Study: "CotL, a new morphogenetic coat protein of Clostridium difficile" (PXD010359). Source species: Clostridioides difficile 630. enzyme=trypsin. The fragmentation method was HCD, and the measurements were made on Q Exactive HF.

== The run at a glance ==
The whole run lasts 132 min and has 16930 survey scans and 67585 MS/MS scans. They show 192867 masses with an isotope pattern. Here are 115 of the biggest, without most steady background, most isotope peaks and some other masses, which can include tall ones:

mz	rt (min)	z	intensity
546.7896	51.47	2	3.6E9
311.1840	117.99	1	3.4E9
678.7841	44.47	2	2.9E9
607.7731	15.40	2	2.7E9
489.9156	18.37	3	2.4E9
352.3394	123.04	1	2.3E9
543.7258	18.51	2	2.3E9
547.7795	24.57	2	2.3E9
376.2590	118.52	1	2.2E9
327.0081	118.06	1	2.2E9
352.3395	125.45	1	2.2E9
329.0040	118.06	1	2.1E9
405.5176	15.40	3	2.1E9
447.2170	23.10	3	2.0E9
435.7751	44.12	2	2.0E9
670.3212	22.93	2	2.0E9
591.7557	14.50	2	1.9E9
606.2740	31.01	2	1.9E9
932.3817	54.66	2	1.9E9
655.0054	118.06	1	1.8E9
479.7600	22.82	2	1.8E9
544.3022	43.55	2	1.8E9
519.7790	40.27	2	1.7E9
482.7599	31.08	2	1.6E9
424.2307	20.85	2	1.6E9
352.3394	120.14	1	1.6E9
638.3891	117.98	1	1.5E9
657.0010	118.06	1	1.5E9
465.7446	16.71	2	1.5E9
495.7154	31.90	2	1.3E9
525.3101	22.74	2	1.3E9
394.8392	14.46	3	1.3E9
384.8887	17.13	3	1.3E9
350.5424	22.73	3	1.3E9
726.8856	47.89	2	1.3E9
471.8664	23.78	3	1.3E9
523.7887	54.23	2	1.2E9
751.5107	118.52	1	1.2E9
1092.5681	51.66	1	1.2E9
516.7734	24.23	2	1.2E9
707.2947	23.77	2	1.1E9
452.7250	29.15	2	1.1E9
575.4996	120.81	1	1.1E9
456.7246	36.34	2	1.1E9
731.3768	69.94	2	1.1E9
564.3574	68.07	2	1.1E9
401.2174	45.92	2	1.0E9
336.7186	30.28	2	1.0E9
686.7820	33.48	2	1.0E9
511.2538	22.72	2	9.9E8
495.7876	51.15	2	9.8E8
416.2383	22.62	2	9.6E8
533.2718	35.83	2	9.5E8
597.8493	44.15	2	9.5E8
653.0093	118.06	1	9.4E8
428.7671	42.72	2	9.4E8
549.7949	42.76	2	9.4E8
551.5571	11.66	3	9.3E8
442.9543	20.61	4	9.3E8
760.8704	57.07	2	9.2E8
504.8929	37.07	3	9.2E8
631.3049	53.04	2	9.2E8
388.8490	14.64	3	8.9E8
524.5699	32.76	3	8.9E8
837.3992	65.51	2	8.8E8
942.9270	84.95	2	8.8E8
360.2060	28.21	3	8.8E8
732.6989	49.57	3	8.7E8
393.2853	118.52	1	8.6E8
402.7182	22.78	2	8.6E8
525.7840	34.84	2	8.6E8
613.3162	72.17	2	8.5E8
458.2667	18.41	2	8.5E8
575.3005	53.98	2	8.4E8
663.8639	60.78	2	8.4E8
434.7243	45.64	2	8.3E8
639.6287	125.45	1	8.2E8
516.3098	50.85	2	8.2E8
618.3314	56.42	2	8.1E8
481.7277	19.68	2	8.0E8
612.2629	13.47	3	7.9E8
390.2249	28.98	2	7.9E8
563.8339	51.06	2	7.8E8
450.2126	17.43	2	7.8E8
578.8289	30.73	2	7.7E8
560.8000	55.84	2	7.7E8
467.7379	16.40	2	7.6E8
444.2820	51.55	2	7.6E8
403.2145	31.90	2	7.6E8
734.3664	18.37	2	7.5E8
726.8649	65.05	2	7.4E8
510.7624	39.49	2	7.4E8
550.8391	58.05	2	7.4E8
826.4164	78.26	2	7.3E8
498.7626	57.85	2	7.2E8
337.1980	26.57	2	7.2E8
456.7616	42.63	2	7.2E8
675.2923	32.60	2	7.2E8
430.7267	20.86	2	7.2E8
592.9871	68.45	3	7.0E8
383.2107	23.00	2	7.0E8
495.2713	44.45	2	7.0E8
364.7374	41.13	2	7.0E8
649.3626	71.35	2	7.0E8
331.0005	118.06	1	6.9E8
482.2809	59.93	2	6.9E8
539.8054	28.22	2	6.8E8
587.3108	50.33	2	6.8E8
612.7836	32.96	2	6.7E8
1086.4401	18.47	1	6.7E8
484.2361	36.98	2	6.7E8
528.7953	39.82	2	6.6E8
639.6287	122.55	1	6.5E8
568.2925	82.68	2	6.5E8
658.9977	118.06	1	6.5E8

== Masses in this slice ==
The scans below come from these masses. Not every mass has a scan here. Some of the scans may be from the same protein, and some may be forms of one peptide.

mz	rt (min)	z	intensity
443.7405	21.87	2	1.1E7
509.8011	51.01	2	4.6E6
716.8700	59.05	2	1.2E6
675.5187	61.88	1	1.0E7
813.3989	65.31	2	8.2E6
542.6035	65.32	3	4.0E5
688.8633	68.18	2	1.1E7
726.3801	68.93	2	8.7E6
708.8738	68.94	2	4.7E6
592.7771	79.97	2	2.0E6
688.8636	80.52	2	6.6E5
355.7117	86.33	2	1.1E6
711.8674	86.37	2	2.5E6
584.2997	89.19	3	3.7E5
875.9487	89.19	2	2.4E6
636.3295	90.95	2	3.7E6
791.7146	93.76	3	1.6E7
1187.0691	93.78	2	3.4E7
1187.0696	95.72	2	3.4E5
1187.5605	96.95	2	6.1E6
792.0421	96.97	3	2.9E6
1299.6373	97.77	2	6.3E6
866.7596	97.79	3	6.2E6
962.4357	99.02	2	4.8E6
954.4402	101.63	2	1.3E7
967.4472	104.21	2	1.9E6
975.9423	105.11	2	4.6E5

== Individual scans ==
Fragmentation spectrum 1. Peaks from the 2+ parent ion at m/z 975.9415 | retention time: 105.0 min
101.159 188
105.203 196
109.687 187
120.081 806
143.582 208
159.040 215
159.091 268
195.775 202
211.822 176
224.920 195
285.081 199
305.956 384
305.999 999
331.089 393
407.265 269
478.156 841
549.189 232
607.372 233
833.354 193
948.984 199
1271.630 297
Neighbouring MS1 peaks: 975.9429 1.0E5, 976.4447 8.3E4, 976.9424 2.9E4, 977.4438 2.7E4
Interpreted peaks: 407.265: y3; 159.040: b1; 331.089: b3; 478.156: b4; 549.189: b5; 120.081: imm F
What it could be:
  [+43.0058]-DGDFAMSYDDALSIFLK, probability 40%

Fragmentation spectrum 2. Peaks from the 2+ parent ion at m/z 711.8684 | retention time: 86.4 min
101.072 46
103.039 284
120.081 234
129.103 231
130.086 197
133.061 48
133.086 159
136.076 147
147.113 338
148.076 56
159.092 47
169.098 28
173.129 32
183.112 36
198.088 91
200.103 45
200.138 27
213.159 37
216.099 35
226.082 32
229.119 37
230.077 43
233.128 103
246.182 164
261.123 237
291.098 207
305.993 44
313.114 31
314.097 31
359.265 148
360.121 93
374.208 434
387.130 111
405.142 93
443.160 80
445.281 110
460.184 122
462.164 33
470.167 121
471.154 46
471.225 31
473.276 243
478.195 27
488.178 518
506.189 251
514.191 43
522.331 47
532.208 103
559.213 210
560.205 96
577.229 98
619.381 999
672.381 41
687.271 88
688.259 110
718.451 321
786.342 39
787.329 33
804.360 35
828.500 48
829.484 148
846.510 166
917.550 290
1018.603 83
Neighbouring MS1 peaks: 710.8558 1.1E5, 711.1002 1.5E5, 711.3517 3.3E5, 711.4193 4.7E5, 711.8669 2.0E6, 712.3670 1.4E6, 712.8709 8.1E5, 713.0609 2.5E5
Interpreted peaks: 147.113: y1; 246.182: y2; 359.265: y3; 522.331: y4; 619.381: y5; 718.451: y6; 846.510: y7; 917.550: y8; 1018.603: y9; 291.098: b2; 405.142: b3; 506.189: b4; 577.229: b5; 804.360: b7; 129.103: y1-H2O; 130.086: y1-NH3; 829.484: y7-NH3; 387.130: b3-H2O; 488.178: b4-H2O; 559.213: b5-H2O; 560.205: b5-NH3; 687.271: b6-H2O; 688.259: b6-NH3; 786.342: b7-H2O; 787.329: b7-NH3; 148.076: a1; 478.195: a4; 198.088: int NT-H2O; 200.103: int AQ; 213.159: int LV; 216.099: int NT; 230.077: int DN; 233.128: int PY-CO; 261.123: int PY; 374.208: int PYL; 473.276: int VPYL; 101.072: imm Q; 120.081: imm F; 136.076: imm Y
What it could be:
  [+27.9949]-FDNTAQVPYLVK, probability 80%

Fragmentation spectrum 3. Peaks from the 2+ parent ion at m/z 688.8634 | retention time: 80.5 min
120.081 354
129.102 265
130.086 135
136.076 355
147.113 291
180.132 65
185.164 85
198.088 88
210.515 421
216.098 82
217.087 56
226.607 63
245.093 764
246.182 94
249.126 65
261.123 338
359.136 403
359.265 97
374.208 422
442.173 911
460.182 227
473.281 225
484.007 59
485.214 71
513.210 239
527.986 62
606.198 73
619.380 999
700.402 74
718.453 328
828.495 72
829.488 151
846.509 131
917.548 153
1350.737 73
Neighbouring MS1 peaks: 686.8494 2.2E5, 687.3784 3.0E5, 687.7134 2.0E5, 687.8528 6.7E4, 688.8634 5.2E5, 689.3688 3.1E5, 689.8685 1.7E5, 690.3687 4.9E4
Interpreted peaks: 147.113: y1; 246.182: y2; 359.265: y3; 619.380: y5; 718.453: y6; 846.509: y7; 917.548: y8; 245.093: b2; 359.136: b3; 460.182: b4; 129.102: y1-H2O; 130.086: y1-NH3; 829.488: y7-NH3; 442.173: b4-H2O; 513.210: b5-H2O; 198.088: int NT-H2O; 216.098: int NT; 261.123: int PY; 374.208: int PYL; 120.081: imm F; 136.076: imm Y
What it could be:
  FD[-18.0106]NTAQVPYLVK, probability 90%

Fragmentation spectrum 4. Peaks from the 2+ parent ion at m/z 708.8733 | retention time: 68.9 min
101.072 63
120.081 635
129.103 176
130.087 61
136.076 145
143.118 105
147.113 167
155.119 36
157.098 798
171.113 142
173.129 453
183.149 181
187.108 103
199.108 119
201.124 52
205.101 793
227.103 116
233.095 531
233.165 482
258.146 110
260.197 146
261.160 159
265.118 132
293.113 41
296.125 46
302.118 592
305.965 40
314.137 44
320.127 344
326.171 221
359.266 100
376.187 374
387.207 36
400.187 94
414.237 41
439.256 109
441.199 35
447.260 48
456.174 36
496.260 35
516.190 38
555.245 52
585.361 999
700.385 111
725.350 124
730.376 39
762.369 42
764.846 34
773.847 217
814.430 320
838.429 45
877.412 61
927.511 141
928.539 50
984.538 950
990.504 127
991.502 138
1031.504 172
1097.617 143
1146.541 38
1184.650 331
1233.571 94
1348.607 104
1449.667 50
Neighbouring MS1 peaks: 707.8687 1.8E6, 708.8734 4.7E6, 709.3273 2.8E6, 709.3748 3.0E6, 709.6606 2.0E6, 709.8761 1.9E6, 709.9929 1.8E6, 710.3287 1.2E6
Interpreted peaks: 147.113: y1; 260.197: y2; 359.266: y3; 585.361: y5; 700.385: y6; 814.430: y7; 927.511: y8; 984.538: y9; 1097.617: y10; 1184.650: y11; 233.095: b2; 320.127: b3; 129.103: y1-H2O; 130.087: y1-NH3; 302.118: b3-H2O; 205.101: a2; 143.118: int IG-CO; 171.113: int IG; 173.129: int SI-CO; 199.108: int PE-CO; 201.124: int SI; 227.103: int PE; 258.146: int SIG; 326.171: int PEV; 439.256: int PEVL; 441.199: int DPEV; 456.174: int NDPE
What it could be:
  TMSIGINDPEVLK, probability 99%

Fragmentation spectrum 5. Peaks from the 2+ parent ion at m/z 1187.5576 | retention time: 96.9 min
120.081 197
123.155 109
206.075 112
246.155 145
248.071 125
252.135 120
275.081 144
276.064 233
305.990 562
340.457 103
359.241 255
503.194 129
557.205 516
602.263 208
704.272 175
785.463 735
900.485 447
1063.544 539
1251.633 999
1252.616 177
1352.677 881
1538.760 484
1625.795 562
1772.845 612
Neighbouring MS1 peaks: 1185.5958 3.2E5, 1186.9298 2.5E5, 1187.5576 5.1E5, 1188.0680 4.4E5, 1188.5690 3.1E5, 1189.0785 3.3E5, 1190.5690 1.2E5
Interpreted peaks: 246.155: y2; 359.241: y3; 785.463: y7; 900.485: y8; 1063.544: y9; 1251.633: y11; 1352.677: y12; 1538.760: y13; 1625.795: y14; 1772.845: y15; 276.064: b2; 503.194: b5; 602.263: b6; 248.071: a2; 120.081: imm F
What it could be:
  N[+0.9840]C[+57.0215]LGGVFSWTSTYDQANILAR, probability 95%

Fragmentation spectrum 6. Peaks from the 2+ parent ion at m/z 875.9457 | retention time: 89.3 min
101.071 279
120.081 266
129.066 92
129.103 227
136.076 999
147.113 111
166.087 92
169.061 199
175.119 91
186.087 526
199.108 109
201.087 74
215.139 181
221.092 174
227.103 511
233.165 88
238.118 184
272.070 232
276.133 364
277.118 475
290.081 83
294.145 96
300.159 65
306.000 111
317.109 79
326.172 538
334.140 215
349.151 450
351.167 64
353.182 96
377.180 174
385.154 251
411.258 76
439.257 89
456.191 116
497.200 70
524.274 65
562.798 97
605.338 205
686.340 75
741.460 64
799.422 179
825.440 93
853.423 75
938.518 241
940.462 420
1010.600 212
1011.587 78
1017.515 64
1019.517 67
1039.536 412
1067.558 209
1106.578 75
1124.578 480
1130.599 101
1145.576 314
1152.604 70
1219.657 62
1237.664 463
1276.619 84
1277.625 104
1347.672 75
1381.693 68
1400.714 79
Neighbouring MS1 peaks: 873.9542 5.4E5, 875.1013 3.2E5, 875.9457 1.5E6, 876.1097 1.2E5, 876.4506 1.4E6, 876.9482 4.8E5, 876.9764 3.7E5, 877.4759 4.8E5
Interpreted peaks: 166.087: y1; 294.145: y2; 351.167: y3; 227.103: b2; 326.172: b3; 439.257: b4; 825.440: b7; 938.518: b8; 1067.558: b9; 1124.578: b10; 562.798: b10++; 1237.664: b11; 1400.714: b12; 276.133: y2-H2O; 277.118: y2-NH3; 334.140: y3-NH3; 497.200: y4-NH3; 1106.578: b10-H2O; 1219.657: b11-H2O; 199.108: a2; 411.258: a4; 186.087: int GQ; 221.092: int YG; 349.151: int YGQ; 101.071: imm Q; 120.081: imm F; 136.076: imm Y
What it could be:
  PEVLKEELEGIYGQF, probability 99%

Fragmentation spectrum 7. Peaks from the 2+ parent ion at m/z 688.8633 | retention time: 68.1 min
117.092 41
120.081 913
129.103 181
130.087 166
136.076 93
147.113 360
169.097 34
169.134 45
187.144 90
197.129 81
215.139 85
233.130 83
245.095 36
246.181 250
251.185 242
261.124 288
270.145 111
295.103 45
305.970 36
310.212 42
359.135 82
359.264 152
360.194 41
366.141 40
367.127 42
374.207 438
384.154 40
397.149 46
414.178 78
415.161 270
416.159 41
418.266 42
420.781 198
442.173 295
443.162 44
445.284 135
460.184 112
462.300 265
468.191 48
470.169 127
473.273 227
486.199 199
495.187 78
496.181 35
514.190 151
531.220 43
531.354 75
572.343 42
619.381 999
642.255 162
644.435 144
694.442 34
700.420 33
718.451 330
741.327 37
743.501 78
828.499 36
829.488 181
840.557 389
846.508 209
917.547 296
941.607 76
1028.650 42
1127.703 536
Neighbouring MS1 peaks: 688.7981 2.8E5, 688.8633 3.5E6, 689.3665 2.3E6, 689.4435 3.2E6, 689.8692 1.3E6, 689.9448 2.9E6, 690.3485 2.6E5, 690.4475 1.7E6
Same precursor as scan 3, but 12 min earlier. Recurring here: that scan's b4, y1, y2, y3, y5, y6, y7 and y8.
Interpreted peaks: 147.113: y1; 246.181: y2; 359.264: y3; 619.381: y5; 718.451: y6; 846.508: y7; 917.547: y8; 245.095: b2; 359.135: b3; 460.184: b4; 531.220: b5; 129.103: y1-H2O; 130.087: y1-NH3; 829.488: y7-NH3; 442.173: b4-H2O; 514.190: b5-NH3; 642.255: b6-NH3; 741.327: b7-NH3; 169.134: int VP-CO; 197.129: int VP; 233.130: int PY-CO; 261.124: int PY; 360.194: int VPY; 374.207: int PYL; 384.154: int D[-18.0106]NTA; 473.273: int VPYL; 120.081: imm F; 136.076: imm Y
What it could be:
  FD[-18.0106]NTAQVPYLVK, probability 85%

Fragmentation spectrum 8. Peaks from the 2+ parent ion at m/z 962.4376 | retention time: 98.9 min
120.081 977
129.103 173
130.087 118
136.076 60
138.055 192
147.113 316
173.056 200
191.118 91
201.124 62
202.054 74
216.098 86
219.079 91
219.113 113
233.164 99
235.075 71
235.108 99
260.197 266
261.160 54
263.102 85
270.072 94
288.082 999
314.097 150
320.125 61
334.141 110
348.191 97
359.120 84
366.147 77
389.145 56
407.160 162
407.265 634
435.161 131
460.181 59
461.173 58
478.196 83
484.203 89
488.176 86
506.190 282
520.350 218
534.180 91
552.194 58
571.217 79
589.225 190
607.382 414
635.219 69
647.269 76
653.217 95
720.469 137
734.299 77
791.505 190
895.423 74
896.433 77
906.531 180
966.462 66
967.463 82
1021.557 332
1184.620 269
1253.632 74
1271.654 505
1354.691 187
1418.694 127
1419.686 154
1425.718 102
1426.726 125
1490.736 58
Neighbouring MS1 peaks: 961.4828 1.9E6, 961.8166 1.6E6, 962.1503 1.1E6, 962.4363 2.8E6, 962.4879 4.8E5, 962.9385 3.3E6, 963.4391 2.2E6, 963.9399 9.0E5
Interpreted peaks: 147.113: y1; 260.197: y2; 407.265: y3; 520.350: y4; 607.382: y5; 720.469: y6; 791.505: y7; 906.531: y8; 1021.557: y9; 1184.620: y10; 1271.654: y11; 1418.694: y12; 173.056: b2; 288.082: b3; 506.190: b5; 129.103: y1-H2O; 130.087: y1-NH3; 1253.632: y11-H2O; 1354.691: y12-CH4SO; 1425.718: y13-CH4SO; 270.072: b3-H2O; 488.176: b5-H2O; 589.225: b6-CH4SO; 635.219: b6-H2O; 478.196: a5; 191.118: int FA-CO; 201.124: int LS; 219.079: int AM[+15.9949]; 219.113: int FA; 233.164: int IF-CO; 235.075: int M[+15.9949]S; 235.108: int DF-CO; 261.160: int IF; 263.102: int DF; 320.125: int GDF; 334.141: int DFA; 348.191: int SIF; 366.147: int FAM[+15.9949]; 120.081: imm F; 136.076: imm Y; 1419.686: y12 isotope; 1426.726: y13-CH4SO isotope
What it could be:
  DGDFAM[+15.9949]SYDDALSIFLK, probability 99%

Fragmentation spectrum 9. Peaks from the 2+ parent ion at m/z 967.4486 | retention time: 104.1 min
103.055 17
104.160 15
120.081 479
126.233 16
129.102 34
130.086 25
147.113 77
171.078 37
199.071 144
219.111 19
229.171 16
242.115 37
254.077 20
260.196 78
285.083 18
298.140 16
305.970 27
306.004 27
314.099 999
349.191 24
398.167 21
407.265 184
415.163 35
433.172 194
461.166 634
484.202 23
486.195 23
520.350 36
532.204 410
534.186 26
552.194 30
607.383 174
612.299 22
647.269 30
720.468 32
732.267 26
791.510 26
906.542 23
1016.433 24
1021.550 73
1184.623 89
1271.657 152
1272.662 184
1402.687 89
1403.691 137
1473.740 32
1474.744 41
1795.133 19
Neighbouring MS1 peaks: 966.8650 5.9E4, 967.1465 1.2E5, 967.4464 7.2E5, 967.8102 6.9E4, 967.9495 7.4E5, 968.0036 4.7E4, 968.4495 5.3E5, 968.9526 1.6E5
Against scan 8, the neutral mass is about 10.02 Da heavier. The peaks in common include that scan's y4, y5, y6, y7, y8, y9, y10 and y11.
Interpreted peaks: 147.113: y1; 260.196: y2; 407.265: y3; 520.350: y4; 607.383: y5; 720.468: y6; 791.510: y7; 906.542: y8; 1021.550: y9; 1184.623: y10; 1271.657: y11; 1402.687: y12; 1473.740: y13; 199.071: b2; 314.099: b3; 461.166: b4; 532.204: b5; 129.102: y1-H2O; 130.086: y1-NH3; 732.267: b7-H2O; 171.078: a2; 433.172: a4; 219.111: int FA; 120.081: imm F; 1272.662: y11 isotope; 1403.691: y12 isotope; 1474.744: y13 isotope
What it could be:
  [+26.0157]-DGDFAMSYDDALSIFLK, probability 90%

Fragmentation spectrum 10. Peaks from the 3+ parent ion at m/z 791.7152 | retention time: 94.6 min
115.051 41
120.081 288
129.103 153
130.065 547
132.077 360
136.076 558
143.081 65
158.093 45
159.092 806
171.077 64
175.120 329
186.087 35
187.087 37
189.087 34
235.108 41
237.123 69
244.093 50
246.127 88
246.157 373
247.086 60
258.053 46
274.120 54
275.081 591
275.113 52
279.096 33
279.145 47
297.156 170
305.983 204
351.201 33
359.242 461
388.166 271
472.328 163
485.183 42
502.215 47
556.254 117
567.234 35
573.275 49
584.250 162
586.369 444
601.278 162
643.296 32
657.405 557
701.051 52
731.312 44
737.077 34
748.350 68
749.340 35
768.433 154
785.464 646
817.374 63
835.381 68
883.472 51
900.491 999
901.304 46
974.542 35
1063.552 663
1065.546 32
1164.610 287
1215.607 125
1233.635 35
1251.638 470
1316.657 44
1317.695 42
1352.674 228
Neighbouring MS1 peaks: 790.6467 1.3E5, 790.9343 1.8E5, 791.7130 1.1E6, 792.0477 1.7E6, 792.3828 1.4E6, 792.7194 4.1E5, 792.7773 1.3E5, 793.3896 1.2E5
Relative to scan 5, the neutral mass is about 0.98 Da lighter. Shared peaks include scan 5's y2, y3, y7, y8, y9, y11 and y12. Shifted by that mass: that scan's b2 to 275.081, b5 to 502.215, b6 to 601.278.
Interpreted peaks: 175.120: y1; 246.157: y2; 359.242: y3; 472.328: y4; 586.369: y5; 657.405: y6; 785.464: y7; 900.491: y8; 1063.552: y9; 1164.610: y10; 1251.638: y11; 1352.674: y12; 275.081: b2; 388.166: b3; 502.215: b5; 601.278: b6; 748.350: b7; 835.381: b8; 158.093: y1-NH3; 768.433: y7-NH3; 883.472: y8-NH3; 1233.635: y11-H2O; 258.053: b2-NH3; 485.183: b5-NH3; 584.250: b6-NH3; 731.312: b7-NH3; 817.374: b8-H2O; 247.086: a2; 115.051: int GG; 171.077: int TS-H2O; 186.087: int AN; 189.087: int TS; 235.108: int FS; 244.093: int DQ; 274.120: int SW; 279.096: int YD; 120.081: imm F; 136.076: imm Y; 159.092: imm W
What it could be:
  NC[+57.0215]LGGVFSWTSTYDQANILAR, probability 99%

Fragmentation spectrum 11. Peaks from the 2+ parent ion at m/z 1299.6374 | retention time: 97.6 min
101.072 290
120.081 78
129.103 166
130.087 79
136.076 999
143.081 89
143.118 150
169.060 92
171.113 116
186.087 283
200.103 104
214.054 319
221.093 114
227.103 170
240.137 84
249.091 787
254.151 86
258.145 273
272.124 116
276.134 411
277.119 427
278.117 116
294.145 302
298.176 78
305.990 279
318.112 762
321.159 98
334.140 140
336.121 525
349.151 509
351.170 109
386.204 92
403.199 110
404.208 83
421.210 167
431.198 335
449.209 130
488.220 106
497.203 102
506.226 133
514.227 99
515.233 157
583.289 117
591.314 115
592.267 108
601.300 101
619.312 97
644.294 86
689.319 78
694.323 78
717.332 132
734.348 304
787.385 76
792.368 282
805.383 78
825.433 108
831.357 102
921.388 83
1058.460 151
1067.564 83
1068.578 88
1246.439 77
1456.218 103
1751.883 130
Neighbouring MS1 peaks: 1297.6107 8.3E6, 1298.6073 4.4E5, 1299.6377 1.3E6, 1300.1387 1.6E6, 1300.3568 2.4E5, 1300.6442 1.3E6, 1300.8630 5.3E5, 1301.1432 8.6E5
Interpreted peaks: 294.145: y2; 351.170: y3; 514.227: y4; 249.091: b2; 336.121: b3; 449.209: b4; 506.226: b5; 619.312: b6; 276.134: y2-H2O; 277.119: y2-NH3; 334.140: y3-NH3; 497.203: y4-NH3; 272.124: b3-CH4SO; 318.112: b3-H2O; 431.198: b4-H2O; 488.220: b5-H2O; 601.300: b6-H2O; 831.357: b8-NH3; 221.093: a2; 421.210: a4; 591.314: a6; 143.118: int IG-CO; 171.113: int IG; 186.087: int GQ; 227.103: int PE; 240.137: int KE-H2O; 258.145: int KE; 349.151: int YGQ; 101.072: imm Q; 120.081: imm F; 136.076: imm Y
What it could be:
  TM[+15.9949]SIGINDPEVLKEELEGIYGQF, probability 90%

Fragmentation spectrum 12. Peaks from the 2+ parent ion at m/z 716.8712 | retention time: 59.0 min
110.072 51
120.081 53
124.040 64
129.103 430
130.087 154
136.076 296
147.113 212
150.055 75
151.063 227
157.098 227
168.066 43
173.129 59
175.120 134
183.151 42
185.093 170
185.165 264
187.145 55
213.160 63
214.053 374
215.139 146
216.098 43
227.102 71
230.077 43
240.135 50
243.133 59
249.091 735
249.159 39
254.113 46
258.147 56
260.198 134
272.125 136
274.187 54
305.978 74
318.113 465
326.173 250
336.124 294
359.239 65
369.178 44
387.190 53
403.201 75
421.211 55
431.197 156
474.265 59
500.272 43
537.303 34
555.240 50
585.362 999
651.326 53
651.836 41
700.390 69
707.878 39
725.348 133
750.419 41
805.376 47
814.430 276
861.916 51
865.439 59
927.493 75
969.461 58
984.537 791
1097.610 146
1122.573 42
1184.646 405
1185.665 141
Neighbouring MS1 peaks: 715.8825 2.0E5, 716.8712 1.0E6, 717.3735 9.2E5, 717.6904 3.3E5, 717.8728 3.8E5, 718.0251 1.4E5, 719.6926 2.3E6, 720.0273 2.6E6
Compared with scan 4, the neutral mass is about 16.00 Da heavier. The peaks in common include that scan's y1, y2, y5, y6, y7, y9 and y11. Moved by the same mass: that scan's b2 to 249.091, b3 to 336.124.
Interpreted peaks: 147.113: y1; 260.198: y2; 585.362: y5; 700.390: y6; 814.430: y7; 984.537: y9; 1184.646: y11; 249.091: b2; 336.124: b3; 129.103: y1-H2O; 130.087: y1-NH3; 185.093: b2-CH4SO; 272.125: b3-CH4SO; 318.113: b3-H2O; 431.197: b4-H2O; 185.165: int VL-CO; 213.160: int VL; 227.102: int PE; 230.077: int ND; 240.135: int SIG-H2O; 258.147: int SIG; 326.173: int PEV
What it could be:
  TM[+15.9949]SIGINDPEVLK, probability 99%

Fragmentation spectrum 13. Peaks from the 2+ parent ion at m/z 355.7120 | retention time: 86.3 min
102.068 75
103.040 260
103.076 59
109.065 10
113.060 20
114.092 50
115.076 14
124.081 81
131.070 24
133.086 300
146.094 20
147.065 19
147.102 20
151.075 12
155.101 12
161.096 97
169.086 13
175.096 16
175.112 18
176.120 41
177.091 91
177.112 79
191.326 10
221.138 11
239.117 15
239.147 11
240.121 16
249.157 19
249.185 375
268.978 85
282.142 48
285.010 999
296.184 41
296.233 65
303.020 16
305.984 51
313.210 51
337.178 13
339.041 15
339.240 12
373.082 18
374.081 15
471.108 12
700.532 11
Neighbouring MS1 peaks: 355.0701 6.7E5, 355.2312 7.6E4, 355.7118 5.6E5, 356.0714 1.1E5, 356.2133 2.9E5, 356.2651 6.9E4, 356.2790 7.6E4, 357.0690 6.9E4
Interpreted peaks: none made
What it could be: no reliable match

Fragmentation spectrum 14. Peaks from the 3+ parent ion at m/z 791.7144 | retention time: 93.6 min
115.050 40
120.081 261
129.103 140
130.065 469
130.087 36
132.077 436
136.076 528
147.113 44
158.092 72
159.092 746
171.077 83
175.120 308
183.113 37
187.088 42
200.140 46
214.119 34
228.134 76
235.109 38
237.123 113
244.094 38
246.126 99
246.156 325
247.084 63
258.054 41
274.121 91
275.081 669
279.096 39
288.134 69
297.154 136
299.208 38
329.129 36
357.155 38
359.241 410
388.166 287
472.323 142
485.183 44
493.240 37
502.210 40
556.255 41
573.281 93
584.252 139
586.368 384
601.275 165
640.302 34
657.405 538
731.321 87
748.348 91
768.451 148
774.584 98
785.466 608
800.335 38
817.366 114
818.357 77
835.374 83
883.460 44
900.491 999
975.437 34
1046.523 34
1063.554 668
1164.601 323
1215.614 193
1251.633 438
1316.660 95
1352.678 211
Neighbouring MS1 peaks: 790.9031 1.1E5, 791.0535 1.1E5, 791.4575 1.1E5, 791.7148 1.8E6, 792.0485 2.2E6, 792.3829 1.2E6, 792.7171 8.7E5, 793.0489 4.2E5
Same precursor as scan 10. Shared peaks include scan 10's y5, y6, y7, y8, y9, y10, y11 and y12.
Interpreted peaks: 175.120: y1; 246.156: y2; 359.241: y3; 472.323: y4; 586.368: y5; 657.405: y6; 785.466: y7; 900.491: y8; 1063.554: y9; 1164.601: y10; 1251.633: y11; 1352.678: y12; 275.081: b2; 388.166: b3; 502.210: b5; 601.275: b6; 748.348: b7; 835.374: b8; 158.092: y1-NH3; 883.460: y8-NH3; 1046.523: y9-NH3; 258.054: b2-NH3; 485.183: b5-NH3; 584.252: b6-NH3; 731.321: b7-NH3; 817.366: b8-H2O; 818.357: b8-NH3; 247.084: a2; 573.281: a6; 115.050: int GG; 200.140: int NI-CO; 214.119: int GGV; 228.134: int NI; 235.109: int FS; 244.094: int DQ; 246.126: int C[+57.0215]L-CO; 274.121: int C[+57.0215]L; 279.096: int YD; 288.134: int WT; 120.081: imm F; 136.076: imm Y; 159.092: imm W
What it could be:
  NC[+57.0215]LGGVFSWTSTYDQANILAR, probability 99%

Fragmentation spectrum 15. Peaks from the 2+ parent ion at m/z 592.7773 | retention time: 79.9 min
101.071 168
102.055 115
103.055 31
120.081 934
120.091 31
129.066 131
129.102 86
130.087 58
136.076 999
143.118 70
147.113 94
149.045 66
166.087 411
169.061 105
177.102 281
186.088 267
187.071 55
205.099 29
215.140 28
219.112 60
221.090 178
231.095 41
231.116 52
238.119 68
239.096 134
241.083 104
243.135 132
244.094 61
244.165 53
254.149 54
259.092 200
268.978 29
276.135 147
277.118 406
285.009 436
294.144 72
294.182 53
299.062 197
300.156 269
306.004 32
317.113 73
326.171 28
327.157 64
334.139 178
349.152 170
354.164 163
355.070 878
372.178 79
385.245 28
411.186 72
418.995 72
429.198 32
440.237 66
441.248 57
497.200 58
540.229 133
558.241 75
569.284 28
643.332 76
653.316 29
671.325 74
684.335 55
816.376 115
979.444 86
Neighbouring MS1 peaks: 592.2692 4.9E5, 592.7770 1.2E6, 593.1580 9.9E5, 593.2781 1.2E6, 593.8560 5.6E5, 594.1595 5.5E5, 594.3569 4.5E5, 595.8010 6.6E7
Against scan 6, the neutral mass is about 566.34 Da lighter. Recurring here: scan 6's y1 and y2. Moved by the same mass: scan 6's b8 to 372.178 (b3 here), b10 to 558.241 (b5 here), b11 to 671.325 (b6 here).
Interpreted peaks: 166.087: y1; 294.144: y2; 684.335: y6; 259.092: b2; 372.178: b3; 558.241: b5; 671.325: b6; 276.135: y2-H2O; 277.118: y2-NH3; 334.139: y3-NH3; 497.200: y4-NH3; 241.083: b2-H2O; 354.164: b3-H2O; 540.229: b5-H2O; 653.316: b6-H2O; 816.376: b7-H2O; 102.055: a1; 231.095: a2; 643.332: a6; 169.061: int EG-H2O; 186.088: int GQ; 187.071: int EG; 215.140: int EL-CO; 221.090: int YG; 243.135: int EL; 300.156: int LEG; 349.152: int YGQ; 429.198: int ELEG; 101.071: imm Q; 120.081: imm F; 136.076: imm Y
What it could be:
  EELEGIYGQF, probability 98%

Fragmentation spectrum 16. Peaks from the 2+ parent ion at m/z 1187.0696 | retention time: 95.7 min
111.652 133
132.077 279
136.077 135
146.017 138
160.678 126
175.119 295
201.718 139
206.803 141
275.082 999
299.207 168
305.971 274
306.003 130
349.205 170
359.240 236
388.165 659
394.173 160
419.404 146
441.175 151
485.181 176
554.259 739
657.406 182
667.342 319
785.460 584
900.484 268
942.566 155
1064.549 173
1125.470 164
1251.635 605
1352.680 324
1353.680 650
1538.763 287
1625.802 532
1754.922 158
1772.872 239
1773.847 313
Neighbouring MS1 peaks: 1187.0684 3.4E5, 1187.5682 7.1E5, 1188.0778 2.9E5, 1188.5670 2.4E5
The same neutral mass as scan 10, at another charge. Shared peaks include that scan's b3, y1, y3, y6, y7, y8, y11 and y12.
Interpreted peaks: 175.119: y1; 359.240: y3; 657.406: y6; 785.460: y7; 900.484: y8; 1251.635: y11; 1352.680: y12; 1538.763: y13; 1625.802: y14; 1772.872: y15; 275.082: b2; 388.165: b3; 485.181: b5-NH3; 136.077: imm Y
What it could be:
  NC[+57.0215]LGGVFSWTSTYDQANILAR, probability 99%

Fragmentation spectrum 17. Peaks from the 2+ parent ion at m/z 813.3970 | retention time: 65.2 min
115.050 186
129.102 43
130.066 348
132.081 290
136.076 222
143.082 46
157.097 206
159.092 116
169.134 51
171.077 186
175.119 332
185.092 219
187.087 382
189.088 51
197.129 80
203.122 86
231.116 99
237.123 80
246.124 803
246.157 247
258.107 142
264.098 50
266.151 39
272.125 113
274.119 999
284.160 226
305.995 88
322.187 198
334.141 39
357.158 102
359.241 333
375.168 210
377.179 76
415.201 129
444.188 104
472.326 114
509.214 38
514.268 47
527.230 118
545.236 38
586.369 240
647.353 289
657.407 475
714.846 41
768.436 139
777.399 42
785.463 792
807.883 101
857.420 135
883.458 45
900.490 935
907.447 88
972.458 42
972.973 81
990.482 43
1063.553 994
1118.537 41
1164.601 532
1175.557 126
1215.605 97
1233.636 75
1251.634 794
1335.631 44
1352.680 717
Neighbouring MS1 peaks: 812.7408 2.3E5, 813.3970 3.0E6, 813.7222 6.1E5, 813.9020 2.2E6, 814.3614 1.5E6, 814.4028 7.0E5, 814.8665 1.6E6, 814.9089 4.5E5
Against scan 14, the neutral mass is about 747.34 Da lighter. Recurring here: that scan's y5, y6, y7, y8, y9, y10, y11 and y12.
Interpreted peaks: 175.119: y1; 246.157: y2; 359.241: y3; 472.326: y4; 586.369: y5; 657.407: y6; 785.463: y7; 900.490: y8; 1063.553: y9; 1164.601: y10; 1251.634: y11; 1352.680: y12; 274.119: b2; 375.168: b3; 768.436: y7-NH3; 883.458: y8-NH3; 357.158: b3-H2O; 444.188: b4-H2O; 545.236: b5-H2O; 246.124: a2; 171.077: int TS-H2O; 189.088: int TS; 136.076: imm Y; 159.092: imm W
What it could be:
  SWTSTYDQANILAR, probability 99%

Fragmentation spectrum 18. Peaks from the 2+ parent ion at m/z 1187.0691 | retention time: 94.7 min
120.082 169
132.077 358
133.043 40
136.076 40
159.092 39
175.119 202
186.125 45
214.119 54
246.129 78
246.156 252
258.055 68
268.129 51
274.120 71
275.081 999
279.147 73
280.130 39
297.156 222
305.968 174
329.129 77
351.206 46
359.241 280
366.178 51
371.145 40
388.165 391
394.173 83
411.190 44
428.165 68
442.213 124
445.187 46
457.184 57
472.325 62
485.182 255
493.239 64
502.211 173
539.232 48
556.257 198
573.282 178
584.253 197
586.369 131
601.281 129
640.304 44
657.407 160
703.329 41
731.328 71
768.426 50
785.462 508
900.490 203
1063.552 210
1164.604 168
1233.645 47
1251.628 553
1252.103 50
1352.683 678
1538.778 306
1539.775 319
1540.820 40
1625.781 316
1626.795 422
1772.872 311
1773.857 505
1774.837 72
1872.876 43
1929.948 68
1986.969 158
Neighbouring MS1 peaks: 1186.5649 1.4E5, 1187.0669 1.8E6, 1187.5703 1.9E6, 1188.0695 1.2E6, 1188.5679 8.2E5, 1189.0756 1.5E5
Same neutral mass as scan 10, at another charge and at about the same time. The peaks in common include scan 10's y5, y6, y7, y8, y9, y10, y11 and y12.
Interpreted peaks: 175.119: y1; 246.156: y2; 359.241: y3; 472.325: y4; 586.369: y5; 657.407: y6; 785.462: y7; 900.490: y8; 1063.552: y9; 1164.604: y10; 1251.628: y11; 1352.683: y12; 1538.778: y13; 1625.781: y14; 1772.872: y15; 275.081: b2; 388.165: b3; 445.187: b4; 502.211: b5; 601.281: b6; 258.055: b2-NH3; 371.145: b3-NH3; 428.165: b4-NH3; 485.182: b5-NH3; 584.253: b6-NH3; 731.328: b7-NH3; 573.282: a6; 214.119: int GGV; 246.129: int C[+57.0215]L-CO; 274.120: int C[+57.0215]L; 120.082: imm F; 133.043: imm C(cam); 136.076: imm Y; 159.092: imm W; 1539.775: y13 isotope; 1626.795: y14 isotope
What it could be:
  NC[+57.0215]LGGVFSWTSTYDQANILAR, probability 99%

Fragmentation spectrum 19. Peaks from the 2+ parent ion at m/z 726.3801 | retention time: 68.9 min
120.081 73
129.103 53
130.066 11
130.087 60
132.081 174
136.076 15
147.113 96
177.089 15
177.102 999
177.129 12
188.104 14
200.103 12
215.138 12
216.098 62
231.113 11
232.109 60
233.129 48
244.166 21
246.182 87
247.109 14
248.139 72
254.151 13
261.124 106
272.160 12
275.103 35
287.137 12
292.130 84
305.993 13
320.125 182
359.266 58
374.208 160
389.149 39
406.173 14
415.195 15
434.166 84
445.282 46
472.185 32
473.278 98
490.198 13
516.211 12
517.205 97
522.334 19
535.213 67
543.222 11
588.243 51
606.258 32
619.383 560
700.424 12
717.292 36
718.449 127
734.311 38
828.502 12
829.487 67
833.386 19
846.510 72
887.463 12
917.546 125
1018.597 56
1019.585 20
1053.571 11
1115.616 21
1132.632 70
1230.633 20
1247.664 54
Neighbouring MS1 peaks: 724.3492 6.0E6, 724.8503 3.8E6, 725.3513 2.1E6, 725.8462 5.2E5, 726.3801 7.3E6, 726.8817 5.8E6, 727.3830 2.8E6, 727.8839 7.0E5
Relative to scan 3, the neutral mass is about 75.03 Da heavier. Shared peaks include scan 3's y1, y2, y3, y5, y6, y7 and y8. Shifted by that mass: scan 3's b2 to 320.125, b3 to 434.166, b4 to 535.213.
Interpreted peaks: 147.113: y1; 246.182: y2; 359.266: y3; 522.334: y4; 619.383: y5; 718.449: y6; 846.510: y7; 917.546: y8; 1018.597: y9; 1132.632: y10; 1247.664: y11; 320.125: b2; 434.166: b3; 535.213: b4; 606.258: b5; 734.311: b6; 833.386: b7; 129.103: y1-H2O; 130.087: y1-NH3; 829.487: y7-NH3; 1115.616: y10-NH3; 1230.633: y11-NH3; 517.205: b4-H2O; 588.243: b5-H2O; 717.292: b6-NH3; 177.102: a1; 292.130: a2; 406.173: a3; 188.104: int NT-CO; 200.103: int AQ; 216.098: int NT; 233.129: int PY-CO; 261.124: int PY; 287.137: int NTA; 374.208: int PYL; 415.195: int NTAQ; 473.278: int VPYL; 120.081: imm F; 136.076: imm Y
What it could be:
  [+57.0215]-FDNTAQVPYLVK, probability 85%

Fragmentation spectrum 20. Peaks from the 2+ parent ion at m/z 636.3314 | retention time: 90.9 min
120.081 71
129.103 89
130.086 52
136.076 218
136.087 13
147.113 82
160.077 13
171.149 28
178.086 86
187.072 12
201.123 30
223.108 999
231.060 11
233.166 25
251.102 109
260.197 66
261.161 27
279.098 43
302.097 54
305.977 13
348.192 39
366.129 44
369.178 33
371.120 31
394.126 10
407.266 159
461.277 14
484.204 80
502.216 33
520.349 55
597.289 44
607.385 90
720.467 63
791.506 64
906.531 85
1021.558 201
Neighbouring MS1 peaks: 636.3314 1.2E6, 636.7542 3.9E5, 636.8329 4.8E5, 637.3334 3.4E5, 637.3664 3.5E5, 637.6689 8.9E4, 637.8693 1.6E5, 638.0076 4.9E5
Against scan 8, this peptide measures about 652.21 Da lighter. Recurring here: that scan's y2, y3, y4, y5, y6, y7, y8 and y9.
Interpreted peaks: 147.113: y1; 260.197: y2; 407.266: y3; 520.349: y4; 607.385: y5; 720.467: y6; 791.506: y7; 906.531: y8; 1021.558: y9; 251.102: b2; 366.129: b3; 129.103: y1-H2O; 130.086: y1-NH3; 223.108: a2; 187.072: int DA; 201.123: int LS; 231.060: int DD; 233.166: int IF-CO; 261.161: int IF; 279.098: int YD; 302.097: int DDA; 348.192: int SIF; 394.126: int YDD; 461.277: int LSIF; 120.081: imm F; 136.076: imm Y
What it could be:
  SYDDALSIFLK, probability 99%

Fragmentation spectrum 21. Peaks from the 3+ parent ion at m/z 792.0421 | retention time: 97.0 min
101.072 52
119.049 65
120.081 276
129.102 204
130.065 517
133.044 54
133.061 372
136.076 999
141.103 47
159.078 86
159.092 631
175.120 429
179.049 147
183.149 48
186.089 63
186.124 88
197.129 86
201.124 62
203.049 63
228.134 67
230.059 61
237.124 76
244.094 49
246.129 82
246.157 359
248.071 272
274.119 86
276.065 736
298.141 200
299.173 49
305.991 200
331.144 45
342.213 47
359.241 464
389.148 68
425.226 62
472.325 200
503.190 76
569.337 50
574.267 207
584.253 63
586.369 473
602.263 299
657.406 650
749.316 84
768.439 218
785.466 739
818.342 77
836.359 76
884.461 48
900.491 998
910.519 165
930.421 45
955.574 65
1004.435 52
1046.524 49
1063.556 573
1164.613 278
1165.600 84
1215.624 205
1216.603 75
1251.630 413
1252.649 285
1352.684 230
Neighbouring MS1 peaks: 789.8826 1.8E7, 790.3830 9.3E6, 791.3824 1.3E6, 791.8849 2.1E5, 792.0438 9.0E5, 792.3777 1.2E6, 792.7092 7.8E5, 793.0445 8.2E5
Same neutral mass as scan 5, in a different charge state and at about the same time. The peaks in common include scan 5's b6, y2, y3, y7, y8, y9, y11 and y12.
Interpreted peaks: 175.120: y1; 246.157: y2; 359.241: y3; 472.325: y4; 586.369: y5; 657.406: y6; 785.466: y7; 900.491: y8; 1063.556: y9; 1164.613: y10; 1251.630: y11; 1352.684: y12; 276.065: b2; 389.148: b3; 503.190: b5; 602.263: b6; 836.359: b8; 342.213: y3-NH3; 569.337: y5-NH3; 768.439: y7-NH3; 1046.524: y9-NH3; 584.253: b6-H2O; 1004.435: b9-H2O; 248.071: a2; 574.267: a6; 186.089: int AN; 228.134: int NI; 244.094: int DQ; 274.119: int SW; 299.173: int ANI; 331.144: int C[+57.0215]LG; 101.072: imm Q; 120.081: imm F; 133.044: imm C(cam); 136.076: imm Y; 159.092: imm W
What it could be:
  N[+0.9840]C[+57.0215]LGGVFSWTSTYDQANILAR, probability 99%

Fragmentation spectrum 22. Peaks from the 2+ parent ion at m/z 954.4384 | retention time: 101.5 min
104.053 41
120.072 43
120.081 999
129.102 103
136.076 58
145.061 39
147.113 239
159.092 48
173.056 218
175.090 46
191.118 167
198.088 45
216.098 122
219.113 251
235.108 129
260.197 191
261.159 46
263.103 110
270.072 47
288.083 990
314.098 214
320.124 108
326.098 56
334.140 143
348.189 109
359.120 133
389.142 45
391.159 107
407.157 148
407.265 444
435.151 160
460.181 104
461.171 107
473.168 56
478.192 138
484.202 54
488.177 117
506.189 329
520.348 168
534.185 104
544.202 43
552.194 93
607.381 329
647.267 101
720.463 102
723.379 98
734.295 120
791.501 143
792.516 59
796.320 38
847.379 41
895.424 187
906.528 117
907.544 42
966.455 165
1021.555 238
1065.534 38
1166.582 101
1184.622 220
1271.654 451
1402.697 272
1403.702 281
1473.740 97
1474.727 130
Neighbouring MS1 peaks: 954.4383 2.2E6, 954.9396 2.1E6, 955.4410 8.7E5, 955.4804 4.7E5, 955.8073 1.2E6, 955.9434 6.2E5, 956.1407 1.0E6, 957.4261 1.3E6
Compared with scan 8, this peptide measures about 16.00 Da lighter. Recurring here: scan 8's y4, y5, y6, y7, y8, y9, y10 and y11. Shifted by that mass: scan 8's y12 to 1402.697.
Interpreted peaks: 147.113: y1; 260.197: y2; 407.265: y3; 520.348: y4; 607.381: y5; 720.463: y6; 791.501: y7; 906.528: y8; 1021.555: y9; 1184.622: y10; 1271.654: y11; 1402.697: y12; 1473.740: y13; 173.056: b2; 288.083: b3; 435.151: b4; 506.189: b5; 129.102: y1-H2O; 270.072: b3-H2O; 488.177: b5-H2O; 145.061: a2; 407.157: a4; 478.192: a5; 191.118: int FA-CO; 219.113: int FA; 235.108: int DF-CO; 261.159: int IF; 263.103: int DF; 320.124: int GDF; 334.140: int DFA; 348.189: int SIF; 391.159: int GDFA; 104.053: imm M; 120.081: imm F; 136.076: imm Y; 1403.702: y12 isotope
What it could be:
  DGDFAMSYDDALSIFLK, probability 99%

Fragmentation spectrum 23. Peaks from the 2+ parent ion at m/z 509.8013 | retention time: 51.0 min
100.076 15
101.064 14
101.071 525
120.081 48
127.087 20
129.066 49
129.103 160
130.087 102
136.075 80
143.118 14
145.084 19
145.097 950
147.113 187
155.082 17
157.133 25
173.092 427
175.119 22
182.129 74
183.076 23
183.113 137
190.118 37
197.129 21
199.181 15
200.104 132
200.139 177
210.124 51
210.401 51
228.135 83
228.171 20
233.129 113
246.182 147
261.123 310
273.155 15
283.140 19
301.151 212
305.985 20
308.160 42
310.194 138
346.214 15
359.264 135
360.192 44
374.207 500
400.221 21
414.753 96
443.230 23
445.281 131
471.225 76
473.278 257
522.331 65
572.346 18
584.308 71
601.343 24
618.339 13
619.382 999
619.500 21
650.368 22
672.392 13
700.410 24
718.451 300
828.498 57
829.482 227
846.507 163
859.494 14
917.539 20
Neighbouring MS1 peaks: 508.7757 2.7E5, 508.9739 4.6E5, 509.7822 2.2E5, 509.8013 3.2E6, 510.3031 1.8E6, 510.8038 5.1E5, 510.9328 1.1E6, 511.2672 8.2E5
Relative to scan 19, this peptide measures about 433.16 Da lighter. Recurring here: scan 19's y1, y2, y3, y4, y5, y6, y7 and y8. Moved by the same mass: that scan's b6 to 301.151 (b3 here), b7 to 400.221 (b4 here).
Interpreted peaks: 147.113: y1; 246.182: y2; 359.264: y3; 522.331: y4; 619.382: y5; 310.194: y5++; 718.451: y6; 846.507: y7; 917.539: y8; 173.092: b2; 301.151: b3; 400.221: b4; 129.103: y1-H2O; 130.087: y1-NH3; 228.171: y2-H2O; 829.482: y7-NH3; 155.082: b2-H2O; 283.140: b3-H2O; 145.097: a2; 273.155: a3; 197.129: int VP; 200.104: int AQ; 200.139: int QV-CO; 228.135: int QV; 233.129: int PY-CO; 261.123: int PY; 360.192: int VPY; 374.207: int PYL; 473.278: int VPYL; 101.071: imm Q; 136.075: imm Y
What it could be:
  TAQVPYLVK, probability 99%

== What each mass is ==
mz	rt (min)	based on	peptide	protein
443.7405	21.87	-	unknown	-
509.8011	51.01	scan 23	TAQVPYLVK	cotE
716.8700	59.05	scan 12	TM[+15.9949]SIGINDPEVLK	cotE
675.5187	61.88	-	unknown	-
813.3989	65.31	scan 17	SWTSTYDQANILAR	cotE
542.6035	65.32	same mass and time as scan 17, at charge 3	SWTSTYDQANILAR	cotE
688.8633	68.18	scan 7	FD[-18.0106]NTAQVPYLVK	cotE
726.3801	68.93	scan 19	[+57.0215]-FDNTAQVPYLVK	cotE
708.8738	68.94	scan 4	TMSIGINDPEVLK	cotE
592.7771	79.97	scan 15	EELEGIYGQF	cotE
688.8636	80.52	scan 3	FD[-18.0106]NTAQVPYLVK	cotE
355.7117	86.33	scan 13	unknown	-
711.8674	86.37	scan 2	[+27.9949]-FDNTAQVPYLVK (uncertain)	cotE, if the peptide is right
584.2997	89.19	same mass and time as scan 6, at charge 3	PEVLKEELEGIYGQF	cotE
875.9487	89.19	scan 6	PEVLKEELEGIYGQF	cotE
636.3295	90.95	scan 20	SYDDALSIFLK	cotE
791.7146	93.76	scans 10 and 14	NC[+57.0215]LGGVFSWTSTYDQANILAR	cotE
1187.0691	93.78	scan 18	NC[+57.0215]LGGVFSWTSTYDQANILAR	cotE
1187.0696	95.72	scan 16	NC[+57.0215]LGGVFSWTSTYDQANILAR	cotE
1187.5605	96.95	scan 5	N[+0.9840]C[+57.0215]LGGVFSWTSTYDQANILAR	cotE
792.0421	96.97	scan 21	N[+0.9840]C[+57.0215]LGGVFSWTSTYDQANILAR	cotE
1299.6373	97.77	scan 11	TM[+15.9949]SIGINDPEVLKEELEGIYGQF	cotE
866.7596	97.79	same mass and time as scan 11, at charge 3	TM[+15.9949]SIGINDPEVLKEELEGIYGQF	cotE
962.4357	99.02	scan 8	DGDFAM[+15.9949]SYDDALSIFLK	cotE
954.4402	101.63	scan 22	DGDFAMSYDDALSIFLK	cotE
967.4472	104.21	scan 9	[+26.0157]-DGDFAMSYDDALSIFLK	cotE
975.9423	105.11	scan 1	[+43.0058]-DGDFAMSYDDALSIFLK (only a guess)	cotE, if the peptide is right

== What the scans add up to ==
- Scans 3, 4, 5, 6, 7, 8, 9, 10, 11, 12, 14, 15, 16, 17, 18, 19, 20, 21, 22 and 23: 10 peptides of Peroxiredoxin (cotE, Q18BV5). These scans cover residues 634-662 and 669-712 of its 712 residues. Scans 1 and 2 may belong here too.